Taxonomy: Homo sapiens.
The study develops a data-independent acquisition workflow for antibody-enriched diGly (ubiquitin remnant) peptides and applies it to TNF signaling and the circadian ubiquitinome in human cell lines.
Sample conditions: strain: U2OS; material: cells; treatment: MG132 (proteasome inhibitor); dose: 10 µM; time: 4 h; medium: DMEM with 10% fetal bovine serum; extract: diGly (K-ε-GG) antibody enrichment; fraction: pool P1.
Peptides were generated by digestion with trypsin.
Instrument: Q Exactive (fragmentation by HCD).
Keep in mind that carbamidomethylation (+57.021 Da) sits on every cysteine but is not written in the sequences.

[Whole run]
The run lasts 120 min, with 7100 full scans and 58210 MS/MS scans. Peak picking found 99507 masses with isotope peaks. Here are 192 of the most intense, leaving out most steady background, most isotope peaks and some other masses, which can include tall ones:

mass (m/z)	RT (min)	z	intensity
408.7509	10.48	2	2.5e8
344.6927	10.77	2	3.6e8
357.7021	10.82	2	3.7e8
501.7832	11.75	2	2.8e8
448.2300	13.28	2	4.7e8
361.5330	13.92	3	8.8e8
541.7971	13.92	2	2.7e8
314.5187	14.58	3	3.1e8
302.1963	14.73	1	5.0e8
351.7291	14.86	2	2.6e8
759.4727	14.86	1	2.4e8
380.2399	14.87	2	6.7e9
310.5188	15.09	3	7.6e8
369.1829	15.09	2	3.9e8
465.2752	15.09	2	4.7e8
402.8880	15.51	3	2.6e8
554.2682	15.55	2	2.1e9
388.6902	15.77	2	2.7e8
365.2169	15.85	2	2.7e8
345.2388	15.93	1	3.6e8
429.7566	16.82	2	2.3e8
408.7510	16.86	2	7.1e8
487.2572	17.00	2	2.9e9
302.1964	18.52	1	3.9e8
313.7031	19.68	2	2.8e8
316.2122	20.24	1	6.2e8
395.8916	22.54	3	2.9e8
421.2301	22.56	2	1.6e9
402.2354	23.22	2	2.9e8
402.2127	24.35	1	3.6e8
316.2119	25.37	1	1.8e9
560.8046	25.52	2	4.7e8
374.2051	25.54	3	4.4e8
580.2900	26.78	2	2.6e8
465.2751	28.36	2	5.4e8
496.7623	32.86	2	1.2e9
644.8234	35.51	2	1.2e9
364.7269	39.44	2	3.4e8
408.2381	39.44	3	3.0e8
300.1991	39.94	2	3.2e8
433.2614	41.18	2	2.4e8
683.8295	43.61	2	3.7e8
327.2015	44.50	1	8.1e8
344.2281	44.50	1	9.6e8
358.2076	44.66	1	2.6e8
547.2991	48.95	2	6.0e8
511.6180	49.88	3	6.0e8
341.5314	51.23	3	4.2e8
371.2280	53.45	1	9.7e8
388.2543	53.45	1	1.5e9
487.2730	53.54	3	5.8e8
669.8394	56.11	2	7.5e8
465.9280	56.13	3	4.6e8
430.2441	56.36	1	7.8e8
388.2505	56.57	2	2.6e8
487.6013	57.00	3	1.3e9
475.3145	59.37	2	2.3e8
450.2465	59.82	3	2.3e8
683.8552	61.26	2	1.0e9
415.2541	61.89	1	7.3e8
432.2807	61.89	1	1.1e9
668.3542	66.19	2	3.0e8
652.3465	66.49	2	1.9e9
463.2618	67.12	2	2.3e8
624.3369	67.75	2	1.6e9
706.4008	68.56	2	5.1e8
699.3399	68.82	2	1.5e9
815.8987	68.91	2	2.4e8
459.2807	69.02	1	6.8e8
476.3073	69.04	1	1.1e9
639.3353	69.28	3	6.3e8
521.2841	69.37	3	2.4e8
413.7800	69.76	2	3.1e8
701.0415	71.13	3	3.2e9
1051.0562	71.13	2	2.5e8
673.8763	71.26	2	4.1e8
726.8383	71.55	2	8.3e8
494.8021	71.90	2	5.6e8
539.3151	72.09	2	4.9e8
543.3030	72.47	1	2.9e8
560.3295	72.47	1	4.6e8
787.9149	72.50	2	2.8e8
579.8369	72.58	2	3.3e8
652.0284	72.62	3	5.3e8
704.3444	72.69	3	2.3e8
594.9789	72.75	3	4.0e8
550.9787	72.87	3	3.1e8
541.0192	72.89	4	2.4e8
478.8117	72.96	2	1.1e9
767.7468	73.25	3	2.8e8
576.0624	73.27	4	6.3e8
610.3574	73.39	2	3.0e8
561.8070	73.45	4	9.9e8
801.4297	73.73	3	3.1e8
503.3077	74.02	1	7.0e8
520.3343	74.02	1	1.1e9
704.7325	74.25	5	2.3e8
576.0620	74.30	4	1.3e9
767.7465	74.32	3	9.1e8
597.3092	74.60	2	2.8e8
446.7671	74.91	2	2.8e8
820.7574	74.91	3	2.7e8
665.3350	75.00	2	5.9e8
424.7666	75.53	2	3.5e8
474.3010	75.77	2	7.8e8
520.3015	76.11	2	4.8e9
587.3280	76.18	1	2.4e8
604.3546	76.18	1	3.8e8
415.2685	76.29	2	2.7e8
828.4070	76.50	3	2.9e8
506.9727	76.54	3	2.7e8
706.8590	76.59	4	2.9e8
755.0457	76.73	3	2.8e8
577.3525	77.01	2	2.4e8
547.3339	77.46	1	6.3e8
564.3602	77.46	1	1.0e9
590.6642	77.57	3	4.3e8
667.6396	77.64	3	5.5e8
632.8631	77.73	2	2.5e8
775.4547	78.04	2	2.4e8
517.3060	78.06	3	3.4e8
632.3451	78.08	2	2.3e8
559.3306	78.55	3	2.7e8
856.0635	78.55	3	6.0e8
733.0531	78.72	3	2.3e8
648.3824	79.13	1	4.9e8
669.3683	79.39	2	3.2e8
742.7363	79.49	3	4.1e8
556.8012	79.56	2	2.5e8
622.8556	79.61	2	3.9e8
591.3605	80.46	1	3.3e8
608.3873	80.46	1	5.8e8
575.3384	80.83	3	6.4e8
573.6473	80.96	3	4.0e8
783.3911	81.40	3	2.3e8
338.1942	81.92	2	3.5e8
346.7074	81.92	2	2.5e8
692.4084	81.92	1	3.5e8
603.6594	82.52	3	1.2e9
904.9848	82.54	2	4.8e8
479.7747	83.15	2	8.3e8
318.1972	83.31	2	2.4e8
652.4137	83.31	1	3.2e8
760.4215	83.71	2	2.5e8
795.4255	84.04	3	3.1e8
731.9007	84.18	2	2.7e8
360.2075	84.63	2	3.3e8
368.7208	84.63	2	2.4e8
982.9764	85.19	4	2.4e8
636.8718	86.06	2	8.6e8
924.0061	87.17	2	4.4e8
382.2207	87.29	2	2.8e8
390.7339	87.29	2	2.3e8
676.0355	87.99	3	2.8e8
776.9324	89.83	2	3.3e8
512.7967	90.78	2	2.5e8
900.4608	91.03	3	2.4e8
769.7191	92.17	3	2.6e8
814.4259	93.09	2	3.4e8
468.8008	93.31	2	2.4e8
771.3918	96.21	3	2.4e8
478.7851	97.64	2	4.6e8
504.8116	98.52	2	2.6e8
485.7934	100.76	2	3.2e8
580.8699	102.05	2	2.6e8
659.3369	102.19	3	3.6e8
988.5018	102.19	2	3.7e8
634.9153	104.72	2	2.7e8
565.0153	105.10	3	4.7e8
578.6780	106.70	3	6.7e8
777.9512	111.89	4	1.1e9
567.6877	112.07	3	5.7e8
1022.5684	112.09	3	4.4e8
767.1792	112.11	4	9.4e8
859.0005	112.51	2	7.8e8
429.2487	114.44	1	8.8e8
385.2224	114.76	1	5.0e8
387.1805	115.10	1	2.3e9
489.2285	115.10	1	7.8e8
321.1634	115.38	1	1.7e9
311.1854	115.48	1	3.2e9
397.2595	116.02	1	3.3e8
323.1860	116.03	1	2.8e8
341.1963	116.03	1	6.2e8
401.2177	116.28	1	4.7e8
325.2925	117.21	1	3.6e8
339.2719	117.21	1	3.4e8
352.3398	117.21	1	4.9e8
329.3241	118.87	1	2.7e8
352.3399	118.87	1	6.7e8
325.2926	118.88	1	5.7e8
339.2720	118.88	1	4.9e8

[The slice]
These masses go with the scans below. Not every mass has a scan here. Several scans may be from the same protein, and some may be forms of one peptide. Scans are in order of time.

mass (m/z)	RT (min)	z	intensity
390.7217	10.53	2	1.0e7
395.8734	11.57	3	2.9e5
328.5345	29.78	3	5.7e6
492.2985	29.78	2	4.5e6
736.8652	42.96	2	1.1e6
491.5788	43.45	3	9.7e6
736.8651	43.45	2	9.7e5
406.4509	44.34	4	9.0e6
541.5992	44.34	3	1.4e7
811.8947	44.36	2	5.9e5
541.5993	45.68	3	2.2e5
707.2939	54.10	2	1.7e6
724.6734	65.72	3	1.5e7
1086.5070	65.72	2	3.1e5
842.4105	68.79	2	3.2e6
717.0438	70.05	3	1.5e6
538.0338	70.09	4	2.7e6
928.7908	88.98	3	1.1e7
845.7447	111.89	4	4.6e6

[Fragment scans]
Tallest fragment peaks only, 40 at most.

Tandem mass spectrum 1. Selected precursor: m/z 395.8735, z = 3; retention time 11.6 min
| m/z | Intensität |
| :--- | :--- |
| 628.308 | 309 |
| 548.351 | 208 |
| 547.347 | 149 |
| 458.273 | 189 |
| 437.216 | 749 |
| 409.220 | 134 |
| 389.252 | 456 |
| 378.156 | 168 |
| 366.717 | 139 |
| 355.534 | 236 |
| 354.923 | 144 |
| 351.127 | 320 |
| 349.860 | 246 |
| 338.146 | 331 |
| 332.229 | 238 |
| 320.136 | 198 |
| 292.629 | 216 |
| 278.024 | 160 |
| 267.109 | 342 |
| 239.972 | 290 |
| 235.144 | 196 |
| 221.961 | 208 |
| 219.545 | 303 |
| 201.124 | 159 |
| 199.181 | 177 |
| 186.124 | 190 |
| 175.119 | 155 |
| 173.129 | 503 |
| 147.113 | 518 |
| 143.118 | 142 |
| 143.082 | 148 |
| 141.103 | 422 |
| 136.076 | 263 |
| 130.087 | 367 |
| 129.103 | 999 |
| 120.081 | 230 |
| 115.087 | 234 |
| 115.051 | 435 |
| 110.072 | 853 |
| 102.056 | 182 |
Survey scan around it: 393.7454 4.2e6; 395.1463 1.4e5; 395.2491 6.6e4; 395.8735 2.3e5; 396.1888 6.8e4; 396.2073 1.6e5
Explained peaks: [(129.103, "y_1-H2O"), (110.072, "immonium H"), (437.216, "b_4"), (147.113, "y_1"), (389.252, "y_2"), (130.087, "y_1-NH3"), (267.109, "b_2"), (338.146, "b_3"), (292.629, "b_5++"), (320.136, "b_3-H2O"), (102.056, "immonium E"), (409.220, "a_4")]
Possible peptides: {"HEAVM[+15.9949]NVK[+114.0429]K": 0.99}
Source protein: E3 ubiquitin-protein ligase RNF8 (RNF8, O76064)

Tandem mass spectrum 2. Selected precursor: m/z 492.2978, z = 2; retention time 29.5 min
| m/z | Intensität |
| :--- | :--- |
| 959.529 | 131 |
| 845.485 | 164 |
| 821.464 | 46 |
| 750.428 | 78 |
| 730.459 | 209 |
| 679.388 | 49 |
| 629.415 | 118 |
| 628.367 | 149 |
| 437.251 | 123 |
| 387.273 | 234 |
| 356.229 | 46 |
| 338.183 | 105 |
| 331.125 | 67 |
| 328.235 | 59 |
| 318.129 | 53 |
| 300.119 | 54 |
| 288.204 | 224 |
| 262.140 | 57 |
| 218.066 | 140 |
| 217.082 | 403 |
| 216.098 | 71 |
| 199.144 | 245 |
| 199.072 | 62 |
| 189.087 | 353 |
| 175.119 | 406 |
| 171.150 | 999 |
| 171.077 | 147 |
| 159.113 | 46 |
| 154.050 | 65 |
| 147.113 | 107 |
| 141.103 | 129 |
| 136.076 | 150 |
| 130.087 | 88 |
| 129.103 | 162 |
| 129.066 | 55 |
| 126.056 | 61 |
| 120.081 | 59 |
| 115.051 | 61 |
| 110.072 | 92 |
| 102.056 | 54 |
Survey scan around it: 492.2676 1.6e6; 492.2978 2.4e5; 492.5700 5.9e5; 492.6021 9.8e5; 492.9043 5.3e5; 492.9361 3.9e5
Explained peaks: [(129.103, "y_1-H2O"), (628.367, "y_6"), (147.113, "y_1"), (130.087, "y_1-NH3"), (328.235, "a_2"), (262.140, "y_2"), (356.229, "b_2")]
Possible peptides: {"K[+114.0429]IGPLVDK": 0.90}
Source protein: Teneurin-2 (TENM2, Q9NT68)

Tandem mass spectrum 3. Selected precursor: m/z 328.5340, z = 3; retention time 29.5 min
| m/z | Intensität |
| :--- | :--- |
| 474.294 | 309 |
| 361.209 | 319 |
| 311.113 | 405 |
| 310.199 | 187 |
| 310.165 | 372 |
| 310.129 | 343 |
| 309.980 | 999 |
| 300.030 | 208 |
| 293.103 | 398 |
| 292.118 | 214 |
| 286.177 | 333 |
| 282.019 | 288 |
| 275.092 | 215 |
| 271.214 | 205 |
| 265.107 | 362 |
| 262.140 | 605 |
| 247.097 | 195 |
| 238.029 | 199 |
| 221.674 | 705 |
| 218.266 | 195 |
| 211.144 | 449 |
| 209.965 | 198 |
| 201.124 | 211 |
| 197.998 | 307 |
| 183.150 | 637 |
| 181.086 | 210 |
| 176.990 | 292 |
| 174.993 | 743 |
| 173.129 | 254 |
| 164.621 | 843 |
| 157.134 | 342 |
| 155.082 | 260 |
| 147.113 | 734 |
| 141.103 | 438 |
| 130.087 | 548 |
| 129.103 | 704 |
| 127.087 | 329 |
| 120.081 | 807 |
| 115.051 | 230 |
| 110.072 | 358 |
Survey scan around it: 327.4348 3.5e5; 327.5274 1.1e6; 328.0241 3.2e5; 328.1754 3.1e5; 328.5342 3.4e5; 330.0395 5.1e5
Explained peaks: [(147.113, "y_1"), (129.103, "y_1-H2O"), (262.140, "y_2"), (130.087, "y_1-NH3"), (286.177, "y_5++"), (361.209, "y_3"), (474.294, "y_4")]
Possible peptides: {"K[+114.0429]IGPLVDK": 0.99}
Source protein: Teneurin-2 (TENM2, Q9NT68)

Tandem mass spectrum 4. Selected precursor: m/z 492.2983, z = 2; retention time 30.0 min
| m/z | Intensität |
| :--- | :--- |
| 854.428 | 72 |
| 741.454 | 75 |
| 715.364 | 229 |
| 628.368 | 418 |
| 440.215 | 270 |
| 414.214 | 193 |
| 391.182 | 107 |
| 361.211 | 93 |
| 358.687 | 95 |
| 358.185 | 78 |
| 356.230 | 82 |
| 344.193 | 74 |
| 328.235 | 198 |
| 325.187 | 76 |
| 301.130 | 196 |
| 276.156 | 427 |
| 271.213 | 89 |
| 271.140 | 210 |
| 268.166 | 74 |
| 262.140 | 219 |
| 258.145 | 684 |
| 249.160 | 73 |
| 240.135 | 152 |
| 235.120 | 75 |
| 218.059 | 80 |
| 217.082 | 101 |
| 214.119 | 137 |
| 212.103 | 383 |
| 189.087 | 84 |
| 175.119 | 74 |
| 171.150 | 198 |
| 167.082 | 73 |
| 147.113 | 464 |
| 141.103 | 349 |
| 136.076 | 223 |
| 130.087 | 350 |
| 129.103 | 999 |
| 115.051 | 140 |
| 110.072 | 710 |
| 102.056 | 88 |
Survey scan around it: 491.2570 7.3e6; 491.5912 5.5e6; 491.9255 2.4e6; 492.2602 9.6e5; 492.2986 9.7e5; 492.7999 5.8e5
The same precursor as scan 2. The peaks in common include that scan's b_2, y_1, y_2 and y_6.
Explained peaks: [(129.103, "y_1-H2O"), (147.113, "y_1"), (628.368, "y_6"), (130.087, "y_1-NH3"), (262.140, "y_2"), (328.235, "a_2"), (361.211, "y_3"), (356.230, "b_2"), (741.454, "y_7"), (268.166, "internal IGP")]
Possible peptides: {"K[+114.0429]IGPLVDK": 0.99}
Source protein: Teneurin-2 (TENM2, Q9NT68)

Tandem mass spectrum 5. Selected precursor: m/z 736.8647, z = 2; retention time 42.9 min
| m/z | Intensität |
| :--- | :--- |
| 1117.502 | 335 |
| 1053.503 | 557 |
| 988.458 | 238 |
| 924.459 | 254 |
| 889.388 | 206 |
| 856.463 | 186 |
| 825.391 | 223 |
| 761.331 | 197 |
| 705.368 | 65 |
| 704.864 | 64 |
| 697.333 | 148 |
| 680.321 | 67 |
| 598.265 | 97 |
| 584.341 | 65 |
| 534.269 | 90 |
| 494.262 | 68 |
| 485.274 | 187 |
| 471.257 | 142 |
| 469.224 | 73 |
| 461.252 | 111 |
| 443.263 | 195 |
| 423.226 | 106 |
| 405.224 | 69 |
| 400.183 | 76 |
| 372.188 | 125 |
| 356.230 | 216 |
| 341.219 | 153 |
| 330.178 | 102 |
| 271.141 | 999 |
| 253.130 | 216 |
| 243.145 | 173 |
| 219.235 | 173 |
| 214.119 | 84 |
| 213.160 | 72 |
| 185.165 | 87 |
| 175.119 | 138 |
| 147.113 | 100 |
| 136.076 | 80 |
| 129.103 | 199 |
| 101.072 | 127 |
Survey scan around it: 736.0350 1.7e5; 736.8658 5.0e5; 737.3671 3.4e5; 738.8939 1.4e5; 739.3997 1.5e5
Explained peaks: [(1053.503, "y_8-CH4SO"), (1117.502, "y_8"), (924.459, "y_7-CH4SO"), (988.458, "y_7"), (825.391, "y_6-CH4SO"), (356.230, "b_2"), (889.388, "y_6"), (761.331, "y_5"), (485.274, "b_3"), (697.333, "y_5-CH4SO"), (471.257, "internal K[+114.0429]EV"), (175.119, "y_1"), (101.072, "immonium Q"), (598.265, "y_4"), (534.269, "y_4-CH4SO"), (136.076, "immonium Y"), (469.224, "y_3"), (405.224, "y_3-CH4SO"), (680.321, "y_9++"), (705.368, "prec-CH4SO++ isotope"), (584.341, "b_4"), (704.864, "prec-CH4SO++")]
Possible peptides: {"IK[+114.0429]EVQYEM[+15.9949]FR": 0.99}
Source protein: Teneurin-2 (TENM2, Q9NT68)

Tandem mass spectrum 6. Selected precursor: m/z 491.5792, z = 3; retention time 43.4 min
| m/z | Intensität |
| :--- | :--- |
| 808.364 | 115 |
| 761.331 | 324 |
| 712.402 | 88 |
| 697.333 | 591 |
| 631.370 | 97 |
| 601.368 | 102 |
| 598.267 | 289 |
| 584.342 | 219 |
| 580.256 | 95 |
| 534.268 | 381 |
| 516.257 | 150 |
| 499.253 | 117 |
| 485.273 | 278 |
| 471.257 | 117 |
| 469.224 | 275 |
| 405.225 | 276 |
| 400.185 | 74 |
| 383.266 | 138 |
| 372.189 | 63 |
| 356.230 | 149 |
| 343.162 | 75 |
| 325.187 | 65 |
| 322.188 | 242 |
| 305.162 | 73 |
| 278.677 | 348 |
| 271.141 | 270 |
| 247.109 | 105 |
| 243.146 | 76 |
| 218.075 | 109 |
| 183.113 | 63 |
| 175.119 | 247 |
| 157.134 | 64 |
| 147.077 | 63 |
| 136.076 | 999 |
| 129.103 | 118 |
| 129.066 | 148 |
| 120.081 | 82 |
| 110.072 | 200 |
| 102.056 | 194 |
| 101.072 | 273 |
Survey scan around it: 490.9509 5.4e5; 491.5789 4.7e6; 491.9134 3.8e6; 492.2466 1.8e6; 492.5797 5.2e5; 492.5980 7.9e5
Same neutral mass as scan 5, at another charge and at about the same time. Shared peaks include that scan's b_2, b_3, b_4, y_1, y_3, y_4 and y_5.
Explained peaks: [(136.076, "immonium Y"), (697.333, "y_5-CH4SO"), (534.268, "y_4-CH4SO"), (761.331, "y_5"), (598.267, "y_4"), (485.273, "b_3"), (405.225, "y_3-CH4SO"), (469.224, "y_3"), (101.072, "immonium Q"), (175.119, "y_1"), (322.188, "y_2"), (584.342, "b_4"), (102.056, "immonium E"), (356.230, "b_2"), (471.257, "internal K[+114.0429]EV"), (580.256, "y_4-H2O"), (712.402, "b_5"), (120.081, "immonium F"), (305.162, "y_2-NH3"), (372.189, "internal K[+114.0429]E")]
Possible peptides: {"IK[+114.0429]EVQYEM[+15.9949]FR": 0.99}
Source protein: Teneurin-2 (TENM2, Q9NT68)

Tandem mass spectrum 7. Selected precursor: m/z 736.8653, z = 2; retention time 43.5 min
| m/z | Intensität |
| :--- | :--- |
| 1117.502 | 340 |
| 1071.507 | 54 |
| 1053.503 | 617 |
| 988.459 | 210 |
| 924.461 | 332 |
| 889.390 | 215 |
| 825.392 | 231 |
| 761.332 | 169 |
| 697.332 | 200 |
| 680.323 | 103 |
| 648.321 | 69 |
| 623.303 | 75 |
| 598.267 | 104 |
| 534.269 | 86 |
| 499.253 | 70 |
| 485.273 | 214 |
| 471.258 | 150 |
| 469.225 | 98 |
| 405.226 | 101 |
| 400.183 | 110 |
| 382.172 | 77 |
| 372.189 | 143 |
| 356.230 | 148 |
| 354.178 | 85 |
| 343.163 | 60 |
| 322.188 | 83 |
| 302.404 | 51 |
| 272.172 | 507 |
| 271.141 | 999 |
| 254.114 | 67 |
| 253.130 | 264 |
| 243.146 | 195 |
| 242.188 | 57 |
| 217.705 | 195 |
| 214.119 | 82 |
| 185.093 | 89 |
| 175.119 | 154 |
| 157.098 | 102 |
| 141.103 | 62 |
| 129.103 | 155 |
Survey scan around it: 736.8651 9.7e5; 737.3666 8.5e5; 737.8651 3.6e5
Same neutral mass as scan 6, at another charge and at about the same time. Recurring here: scan 6's b_2, b_3, y_1, y_2, y_3, y_4 and y_5.
Explained peaks: [(1053.503, "y_8-CH4SO"), (1117.502, "y_8"), (924.461, "y_7-CH4SO"), (825.392, "y_6-CH4SO"), (889.390, "y_6"), (485.273, "b_3"), (988.459, "y_7"), (697.332, "y_5-CH4SO"), (761.332, "y_5"), (175.119, "y_1"), (471.258, "internal K[+114.0429]EV"), (356.230, "b_2"), (598.267, "y_4"), (680.323, "y_9++"), (405.226, "y_3-CH4SO"), (469.225, "y_3"), (534.269, "y_4-CH4SO"), (322.188, "y_2"), (648.321, "y_9-CH4SO++")]
Possible peptides: {"IK[+114.0429]EVQYEM[+15.9949]FR": 0.99}
Source protein: Teneurin-2 (TENM2, Q9NT68)

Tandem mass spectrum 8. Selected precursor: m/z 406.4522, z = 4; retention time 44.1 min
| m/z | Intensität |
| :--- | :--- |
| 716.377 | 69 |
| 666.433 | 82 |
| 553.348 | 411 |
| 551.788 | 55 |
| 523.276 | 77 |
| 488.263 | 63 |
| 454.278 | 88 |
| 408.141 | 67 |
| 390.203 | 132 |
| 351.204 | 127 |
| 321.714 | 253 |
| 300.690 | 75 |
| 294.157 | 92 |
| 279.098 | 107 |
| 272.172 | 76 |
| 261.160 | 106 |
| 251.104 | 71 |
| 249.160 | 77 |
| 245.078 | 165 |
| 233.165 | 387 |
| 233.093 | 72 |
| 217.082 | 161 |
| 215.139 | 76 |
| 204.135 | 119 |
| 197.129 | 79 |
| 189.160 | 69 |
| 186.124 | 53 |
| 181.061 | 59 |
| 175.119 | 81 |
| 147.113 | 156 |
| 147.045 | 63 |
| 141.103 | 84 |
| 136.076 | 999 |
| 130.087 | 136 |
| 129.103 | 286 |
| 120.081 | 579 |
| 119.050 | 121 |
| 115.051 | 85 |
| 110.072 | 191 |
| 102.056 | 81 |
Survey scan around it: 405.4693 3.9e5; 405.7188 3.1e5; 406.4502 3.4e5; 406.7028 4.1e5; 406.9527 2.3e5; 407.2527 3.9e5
Explained peaks: [(136.076, "immonium Y"), (120.081, "immonium F"), (129.103, "y_1-H2O"), (110.072, "immonium H"), (245.078, "internal DE"), (217.082, "internal DE-CO"), (147.113, "y_1"), (130.087, "y_1-NH3"), (351.204, "y_3"), (204.135, "y_2"), (279.098, "b_2"), (102.056, "immonium E"), (251.104, "a_2"), (716.377, "y_6"), (408.141, "b_3"), (488.263, "y_4"), (551.788, "y_9++"), (186.124, "y_2-H2O")]
Possible peptides: {"YDEISGK[+114.0429]VEHFGK": 0.99}
Source protein: Teneurin-2 (TENM2, Q9NT68)

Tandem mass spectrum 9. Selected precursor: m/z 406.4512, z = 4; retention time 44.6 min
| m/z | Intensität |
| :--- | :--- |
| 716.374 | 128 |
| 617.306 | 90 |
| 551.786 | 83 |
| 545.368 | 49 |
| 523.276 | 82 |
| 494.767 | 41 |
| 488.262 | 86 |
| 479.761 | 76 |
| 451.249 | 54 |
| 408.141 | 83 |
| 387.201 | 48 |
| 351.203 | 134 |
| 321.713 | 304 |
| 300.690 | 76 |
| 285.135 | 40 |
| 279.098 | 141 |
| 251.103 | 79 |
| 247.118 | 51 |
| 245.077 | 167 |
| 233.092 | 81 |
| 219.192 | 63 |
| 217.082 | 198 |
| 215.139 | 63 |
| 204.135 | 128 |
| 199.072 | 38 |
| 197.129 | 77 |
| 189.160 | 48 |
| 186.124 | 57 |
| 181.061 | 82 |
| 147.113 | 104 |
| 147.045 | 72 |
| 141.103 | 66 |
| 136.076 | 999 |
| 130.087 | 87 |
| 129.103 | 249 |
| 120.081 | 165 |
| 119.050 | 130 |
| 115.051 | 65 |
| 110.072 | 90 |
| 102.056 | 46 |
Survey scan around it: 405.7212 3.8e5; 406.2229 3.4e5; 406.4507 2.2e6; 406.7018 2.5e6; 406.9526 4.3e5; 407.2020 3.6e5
The same precursor as scan 8. The peaks in common include scan 8's b_2, b_3, y_1, y_2, y_3, y_4, y_6 and y_9++.
Explained peaks: [(136.076, "immonium Y"), (129.103, "y_1-H2O"), (217.082, "internal DE-CO"), (245.077, "internal DE"), (120.081, "immonium F"), (279.098, "b_2"), (351.203, "y_3"), (204.135, "y_2"), (716.374, "y_6"), (147.113, "y_1"), (110.072, "immonium H"), (617.306, "y_5"), (130.087, "y_1-NH3"), (488.262, "y_4"), (551.786, "y_9++"), (408.141, "b_3"), (251.103, "a_2"), (479.761, "y_7++"), (186.124, "y_2-H2O"), (387.201, "internal SGK[+114.0429]"), (102.056, "immonium E"), (285.135, "internal HF")]
Possible peptides: {"YDEISGK[+114.0429]VEHFGK": 0.99}
Source protein: Teneurin-2 (TENM2, Q9NT68)

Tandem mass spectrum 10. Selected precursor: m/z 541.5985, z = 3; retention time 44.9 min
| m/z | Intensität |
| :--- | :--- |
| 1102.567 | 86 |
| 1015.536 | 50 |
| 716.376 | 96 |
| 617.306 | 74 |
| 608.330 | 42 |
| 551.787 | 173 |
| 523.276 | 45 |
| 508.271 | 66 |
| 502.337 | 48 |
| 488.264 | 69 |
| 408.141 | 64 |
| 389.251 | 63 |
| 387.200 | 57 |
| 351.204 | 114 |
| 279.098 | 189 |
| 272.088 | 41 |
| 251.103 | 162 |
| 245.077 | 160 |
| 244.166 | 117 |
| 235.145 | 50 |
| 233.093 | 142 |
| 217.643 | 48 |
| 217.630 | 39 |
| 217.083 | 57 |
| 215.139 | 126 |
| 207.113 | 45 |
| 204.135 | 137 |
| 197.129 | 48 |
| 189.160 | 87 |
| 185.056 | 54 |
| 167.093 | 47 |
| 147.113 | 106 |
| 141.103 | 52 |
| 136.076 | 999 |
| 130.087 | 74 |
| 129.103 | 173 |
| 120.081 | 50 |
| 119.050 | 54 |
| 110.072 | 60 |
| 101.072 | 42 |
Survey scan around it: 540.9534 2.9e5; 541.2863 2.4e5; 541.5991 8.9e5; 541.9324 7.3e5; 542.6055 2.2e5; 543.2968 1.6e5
The same neutral mass as scan 9, at another charge and at about the same time. Recurring here: scan 9's b_3, y_1, y_2, y_3, y_4, y_5, y_6 and y_9++.
Explained peaks: [(136.076, "immonium Y"), (279.098, "b_2"), (129.103, "y_1-H2O"), (551.787, "y_9++"), (251.103, "a_2"), (245.077, "internal DE"), (204.135, "y_2"), (351.204, "y_3"), (147.113, "y_1"), (716.376, "y_6"), (1102.567, "y_9"), (617.306, "y_5"), (130.087, "y_1-NH3"), (488.264, "y_4"), (508.271, "y_8++"), (408.141, "b_3"), (110.072, "immonium H"), (387.200, "internal SGK[+114.0429]"), (217.083, "internal DE-CO"), (1015.536, "y_8"), (120.081, "immonium F"), (608.330, "y_10++")]
Possible peptides: {"YDEISGK[+114.0429]VEHFGK": 0.99}
Source protein: Teneurin-2 (TENM2, Q9NT68)

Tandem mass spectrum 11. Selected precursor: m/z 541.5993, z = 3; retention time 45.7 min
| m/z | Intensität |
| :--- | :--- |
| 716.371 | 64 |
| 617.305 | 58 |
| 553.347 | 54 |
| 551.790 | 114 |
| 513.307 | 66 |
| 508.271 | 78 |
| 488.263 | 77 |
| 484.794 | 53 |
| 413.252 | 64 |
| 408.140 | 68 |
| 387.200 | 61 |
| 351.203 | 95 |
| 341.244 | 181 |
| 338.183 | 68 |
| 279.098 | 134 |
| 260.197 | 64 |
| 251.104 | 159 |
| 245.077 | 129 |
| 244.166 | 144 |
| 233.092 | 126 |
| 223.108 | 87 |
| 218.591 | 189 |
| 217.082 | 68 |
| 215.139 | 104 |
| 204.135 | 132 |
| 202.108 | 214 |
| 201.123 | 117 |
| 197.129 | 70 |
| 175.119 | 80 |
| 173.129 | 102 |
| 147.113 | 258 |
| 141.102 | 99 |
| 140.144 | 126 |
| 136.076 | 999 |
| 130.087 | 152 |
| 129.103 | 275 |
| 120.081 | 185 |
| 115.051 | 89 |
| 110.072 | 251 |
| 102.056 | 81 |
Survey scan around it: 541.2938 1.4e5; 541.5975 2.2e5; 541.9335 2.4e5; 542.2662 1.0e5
The same neutral mass as scan 9, at another charge. Recurring here: scan 9's b_3, y_1, y_2, y_3, y_4, y_5, y_6 and y_9++.
Explained peaks: [(136.076, "immonium Y"), (129.103, "y_1-H2O"), (147.113, "y_1"), (110.072, "immonium H"), (120.081, "immonium F"), (251.104, "a_2"), (130.087, "y_1-NH3"), (279.098, "b_2"), (204.135, "y_2"), (245.077, "internal DE"), (201.123, "internal IS"), (551.790, "y_9++"), (173.129, "internal IS-CO"), (351.203, "y_3"), (102.056, "immonium E"), (508.271, "y_8++"), (488.263, "y_4"), (217.082, "internal DE-CO"), (408.140, "b_3"), (716.371, "y_6"), (387.200, "internal SGK[+114.0429]"), (617.305, "y_5")]
Possible peptides: {"YDEISGK[+114.0429]VEHFGK": 0.99}
Source protein: Teneurin-2 (TENM2, Q9NT68)

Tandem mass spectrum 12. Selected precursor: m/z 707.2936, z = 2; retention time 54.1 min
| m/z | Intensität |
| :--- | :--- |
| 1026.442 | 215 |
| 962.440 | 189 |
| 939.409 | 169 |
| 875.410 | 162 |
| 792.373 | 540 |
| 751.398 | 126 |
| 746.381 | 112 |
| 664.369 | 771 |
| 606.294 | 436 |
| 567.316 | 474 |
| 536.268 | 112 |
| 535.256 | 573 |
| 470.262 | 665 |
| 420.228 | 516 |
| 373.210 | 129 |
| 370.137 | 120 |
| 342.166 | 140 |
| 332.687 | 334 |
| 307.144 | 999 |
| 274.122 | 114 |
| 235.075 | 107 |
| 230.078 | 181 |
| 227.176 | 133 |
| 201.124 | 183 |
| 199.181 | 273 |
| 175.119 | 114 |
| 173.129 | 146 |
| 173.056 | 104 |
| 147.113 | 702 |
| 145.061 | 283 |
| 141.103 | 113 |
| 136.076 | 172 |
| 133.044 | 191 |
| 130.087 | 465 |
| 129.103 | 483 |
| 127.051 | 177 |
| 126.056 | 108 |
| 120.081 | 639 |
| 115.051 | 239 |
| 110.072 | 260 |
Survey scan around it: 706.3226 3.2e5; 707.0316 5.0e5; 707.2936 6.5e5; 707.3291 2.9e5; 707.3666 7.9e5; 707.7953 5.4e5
Explained peaks: [(307.144, "y_2"), (147.113, "y_1"), (535.256, "y_4"), (792.373, "y_6"), (420.228, "y_3"), (129.103, "y_1-H2O"), (130.087, "y_1-NH3"), (606.294, "y_5"), (145.061, "internal GD-CO"), (115.051, "b_2"), (1026.442, "y_8"), (133.044, "immonium C(cam)"), (962.440, "y_8-CH4SO"), (230.078, "b_3"), (939.409, "y_7"), (875.410, "y_7-CH4SO"), (370.137, "b_5-H2O"), (274.122, "internal LC"), (235.075, "internal SM[+15.9949]"), (173.056, "internal GD")]
Possible peptides: {"GGDGTSM[+15.9949]WADLCK": 0.99}
Source protein: C1q-related factor (C1QL1, O75973) (or a close relative)

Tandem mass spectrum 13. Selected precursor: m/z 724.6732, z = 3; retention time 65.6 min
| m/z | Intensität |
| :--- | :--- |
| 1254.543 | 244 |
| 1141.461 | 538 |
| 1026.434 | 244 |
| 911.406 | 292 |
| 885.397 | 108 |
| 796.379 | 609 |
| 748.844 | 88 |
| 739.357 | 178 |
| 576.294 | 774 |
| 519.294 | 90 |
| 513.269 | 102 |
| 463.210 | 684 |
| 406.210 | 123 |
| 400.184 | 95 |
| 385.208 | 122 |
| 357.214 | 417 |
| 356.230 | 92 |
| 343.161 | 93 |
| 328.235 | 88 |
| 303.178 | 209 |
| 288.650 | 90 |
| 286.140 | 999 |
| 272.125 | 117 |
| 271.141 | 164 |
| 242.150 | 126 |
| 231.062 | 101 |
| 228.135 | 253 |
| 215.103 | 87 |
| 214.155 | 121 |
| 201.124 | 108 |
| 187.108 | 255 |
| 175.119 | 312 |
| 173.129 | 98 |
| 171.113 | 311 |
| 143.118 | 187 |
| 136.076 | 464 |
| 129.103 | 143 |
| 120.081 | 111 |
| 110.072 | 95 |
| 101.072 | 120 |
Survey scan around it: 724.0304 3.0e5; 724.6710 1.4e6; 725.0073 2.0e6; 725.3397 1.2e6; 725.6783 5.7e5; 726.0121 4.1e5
Explained peaks: [(286.140, "b_3"), (576.294, "y_4"), (463.210, "y_3"), (796.379, "y_6"), (1141.461, "y_9"), (136.076, "immonium Y"), (357.214, "a_4"), (175.119, "y_1"), (171.113, "b_2"), (911.406, "y_7"), (187.108, "internal DV-CO"), (228.135, "internal VQ"), (1026.434, "y_8"), (1254.543, "y_10"), (303.178, "y_2"), (143.118, "a_2"), (739.357, "y_5"), (406.210, "internal YK[+114.0429]"), (385.208, "b_4"), (101.072, "immonium Q"), (272.125, "internal GDV"), (885.397, "y_13-H2O++"), (513.269, "b_5"), (231.062, "internal DD"), (400.184, "internal GDVQ"), (343.161, "internal DVQ"), (356.230, "internal K[+114.0429]I"), (288.650, "y_4++"), (519.294, "internal YK[+114.0429]I"), (748.844, "y_11++"), (328.235, "internal K[+114.0429]I-CO"), (215.103, "internal DV")]
Possible peptides: {"LGDVQYK[+114.0429]IDDDGYLCQR": 0.99}
Source protein: Teneurin-2 (TENM2, Q9NT68)

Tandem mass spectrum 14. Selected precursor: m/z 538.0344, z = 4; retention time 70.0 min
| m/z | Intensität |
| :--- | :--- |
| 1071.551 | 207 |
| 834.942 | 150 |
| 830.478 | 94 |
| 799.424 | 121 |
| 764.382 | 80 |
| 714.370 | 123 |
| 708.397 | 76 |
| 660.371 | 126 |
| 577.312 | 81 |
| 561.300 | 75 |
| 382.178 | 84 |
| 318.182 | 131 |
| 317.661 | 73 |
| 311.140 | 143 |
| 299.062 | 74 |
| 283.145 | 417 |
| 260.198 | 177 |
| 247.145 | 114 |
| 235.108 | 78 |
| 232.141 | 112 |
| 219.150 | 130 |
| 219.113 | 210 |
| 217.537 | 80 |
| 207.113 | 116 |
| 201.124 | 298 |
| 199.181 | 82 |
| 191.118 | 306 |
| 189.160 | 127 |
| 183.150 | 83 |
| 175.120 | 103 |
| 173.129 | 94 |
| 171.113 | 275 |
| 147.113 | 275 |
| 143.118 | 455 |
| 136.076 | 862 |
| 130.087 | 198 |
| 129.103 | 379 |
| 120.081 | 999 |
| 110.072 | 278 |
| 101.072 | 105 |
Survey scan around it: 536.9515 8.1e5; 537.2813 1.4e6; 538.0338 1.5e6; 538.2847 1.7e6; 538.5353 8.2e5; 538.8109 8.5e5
Explained peaks: [(120.081, "immonium F"), (136.076, "immonium Y"), (143.118, "a_2"), (283.145, "internal FY-CO"), (129.103, "y_1-H2O"), (191.118, "internal AF-CO"), (110.072, "immonium H"), (171.113, "b_2"), (147.113, "y_1"), (219.113, "internal AF"), (1071.551, "y_9"), (130.087, "y_1-NH3"), (260.198, "y_2"), (834.942, "y_14++"), (311.140, "internal FY"), (318.182, "b_3"), (714.370, "y_11++"), (799.424, "y_13++"), (207.113, "internal YA-CO"), (382.178, "internal AFY"), (235.108, "internal YA"), (708.397, "y_6")]
Possible peptides: {"VAFYAGLK[+114.0429]NPHEGYEVLK": 0.99}
Source protein: C1q-related factor (C1QL1, O75973)

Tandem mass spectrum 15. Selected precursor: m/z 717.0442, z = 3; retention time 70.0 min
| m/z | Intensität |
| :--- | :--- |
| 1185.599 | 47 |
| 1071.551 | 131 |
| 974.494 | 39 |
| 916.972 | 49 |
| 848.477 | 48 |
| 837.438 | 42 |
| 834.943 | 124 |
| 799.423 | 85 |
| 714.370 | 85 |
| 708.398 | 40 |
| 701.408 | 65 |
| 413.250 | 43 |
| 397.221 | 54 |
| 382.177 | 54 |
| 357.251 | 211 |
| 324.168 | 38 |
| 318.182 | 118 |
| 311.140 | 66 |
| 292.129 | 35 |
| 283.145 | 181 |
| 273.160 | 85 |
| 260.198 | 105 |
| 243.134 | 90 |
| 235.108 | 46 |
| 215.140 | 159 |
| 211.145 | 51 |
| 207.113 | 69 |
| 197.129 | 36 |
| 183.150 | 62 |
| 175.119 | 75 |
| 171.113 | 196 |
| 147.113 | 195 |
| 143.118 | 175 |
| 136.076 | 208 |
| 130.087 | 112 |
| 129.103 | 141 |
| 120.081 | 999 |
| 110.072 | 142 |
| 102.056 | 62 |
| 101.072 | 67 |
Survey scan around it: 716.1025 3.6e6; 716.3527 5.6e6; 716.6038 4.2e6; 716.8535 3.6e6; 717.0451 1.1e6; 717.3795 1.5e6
The same neutral mass as scan 14, in a different charge state and at about the same time. Recurring here: scan 14's b_3, y_1, y_2, y_6, y_9, y_11++, y_13++ and y_14++.
Explained peaks: [(120.081, "immonium F"), (136.076, "immonium Y"), (171.113, "b_2"), (147.113, "y_1"), (283.145, "internal FY-CO"), (143.118, "a_2"), (110.072, "immonium H"), (129.103, "y_1-H2O"), (1071.551, "y_9"), (834.943, "y_14++"), (318.182, "b_3"), (130.087, "y_1-NH3"), (260.198, "y_2"), (799.423, "y_13++"), (714.370, "y_11++"), (207.113, "internal YA-CO"), (311.140, "internal FY"), (102.056, "immonium E"), (382.177, "internal AFY"), (1185.599, "y_10"), (235.108, "internal YA"), (413.250, "internal GLK[+114.0429]"), (837.438, "y_7"), (708.398, "y_6"), (974.494, "y_8"), (292.129, "internal YAG")]
Possible peptides: {"VAFYAGLK[+114.0429]NPHEGYEVLK": 0.99}
Source protein: C1q-related factor (C1QL1, O75973)

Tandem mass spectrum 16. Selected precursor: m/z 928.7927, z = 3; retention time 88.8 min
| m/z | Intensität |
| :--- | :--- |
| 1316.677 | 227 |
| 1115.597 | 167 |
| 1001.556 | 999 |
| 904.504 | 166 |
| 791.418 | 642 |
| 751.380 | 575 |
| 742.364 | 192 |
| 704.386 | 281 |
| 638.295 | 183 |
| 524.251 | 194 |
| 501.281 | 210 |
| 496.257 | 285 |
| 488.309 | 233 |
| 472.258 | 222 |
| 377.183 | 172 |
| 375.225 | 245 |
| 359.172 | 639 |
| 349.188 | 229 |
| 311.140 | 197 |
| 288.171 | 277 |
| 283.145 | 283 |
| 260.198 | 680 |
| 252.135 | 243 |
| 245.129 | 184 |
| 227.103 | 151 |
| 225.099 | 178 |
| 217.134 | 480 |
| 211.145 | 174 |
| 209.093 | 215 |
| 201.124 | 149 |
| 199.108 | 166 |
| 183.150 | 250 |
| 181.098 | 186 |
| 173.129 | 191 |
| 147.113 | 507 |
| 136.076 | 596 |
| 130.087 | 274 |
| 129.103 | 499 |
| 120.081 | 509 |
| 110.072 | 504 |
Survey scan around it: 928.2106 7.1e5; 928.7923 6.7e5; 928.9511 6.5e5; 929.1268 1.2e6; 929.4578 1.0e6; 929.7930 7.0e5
Explained peaks: [(1001.556, "y_9"), (260.198, "y_2"), (791.418, "y_7"), (359.172, "internal PFN"), (136.076, "immonium Y"), (751.380, "b_7-H2O"), (120.081, "immonium F"), (147.113, "y_1"), (129.103, "y_1-H2O"), (217.134, "internal PF-CO"), (704.386, "y_6"), (130.087, "y_1-NH3"), (183.150, "internal PL-CO"), (375.225, "y_3"), (488.309, "y_4"), (1316.677, "y_12"), (472.258, "internal PFNL"), (209.093, "b_2-H2O"), (501.281, "y_9++"), (524.251, "b_5-H2O"), (173.129, "internal LS-CO"), (245.129, "internal PF"), (638.295, "b_6-H2O"), (211.145, "internal PL"), (377.183, "b_4-H2O"), (1115.597, "y_10"), (904.504, "y_8"), (199.108, "a_2"), (227.103, "b_2"), (201.124, "internal LS")]
Possible peptides: {"EPAPFNLYM[+15.9949]FK[+114.0429]SNNPLSSELDLK": 0.99}
Source protein: Teneurin-2 (TENM2, Q9NT68)

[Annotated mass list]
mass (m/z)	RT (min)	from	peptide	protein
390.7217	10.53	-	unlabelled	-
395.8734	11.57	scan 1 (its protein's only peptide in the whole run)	HEAVM[+15.9949]NVK[+114.0429]K	RNF8 (rests on one peptide)
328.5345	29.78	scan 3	K[+114.0429]IGPLVDK	TENM2
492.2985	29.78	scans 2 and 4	K[+114.0429]IGPLVDK	TENM2
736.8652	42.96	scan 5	IK[+114.0429]EVQYEM[+15.9949]FR	TENM2
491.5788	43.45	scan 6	IK[+114.0429]EVQYEM[+15.9949]FR	TENM2
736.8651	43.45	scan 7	IK[+114.0429]EVQYEM[+15.9949]FR	TENM2
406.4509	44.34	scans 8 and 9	YDEISGK[+114.0429]VEHFGK	TENM2
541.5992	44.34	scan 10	YDEISGK[+114.0429]VEHFGK	TENM2
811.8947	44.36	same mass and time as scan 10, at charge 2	YDEISGK[+114.0429]VEHFGK	TENM2
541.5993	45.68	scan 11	YDEISGK[+114.0429]VEHFGK	TENM2
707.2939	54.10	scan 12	GGDGTSM[+15.9949]WADLCK	C1QL1 (or a close relative)
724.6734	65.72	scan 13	LGDVQYK[+114.0429]IDDDGYLCQR	TENM2
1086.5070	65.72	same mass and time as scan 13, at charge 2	LGDVQYK[+114.0429]IDDDGYLCQR	TENM2
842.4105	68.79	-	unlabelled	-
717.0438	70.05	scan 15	VAFYAGLK[+114.0429]NPHEGYEVLK	C1QL1
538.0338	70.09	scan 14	VAFYAGLK[+114.0429]NPHEGYEVLK	C1QL1
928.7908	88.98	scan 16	EPAPFNLYM[+15.9949]FK[+114.0429]SNNPLSSELDLK	TENM2
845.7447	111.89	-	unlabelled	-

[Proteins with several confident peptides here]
- Scans 2, 3, 4, 5, 6, 7, 8, 9, 10, 11, 13 and 16: 5 peptides of Teneurin-2 (TENM2, Q9NT68). These scans cover residues 2067-2074, 2119-2131, 2160-2169, 2257-2273 and 2451-2473 of its 2774 residues.
- Scans 12, 14 and 15: 2 peptides of C1q-related factor (C1QL1, O75973). These scans cover residues 130-147 and 184-196 of its 258 residues. 1 of the peptides could also come from a close relative.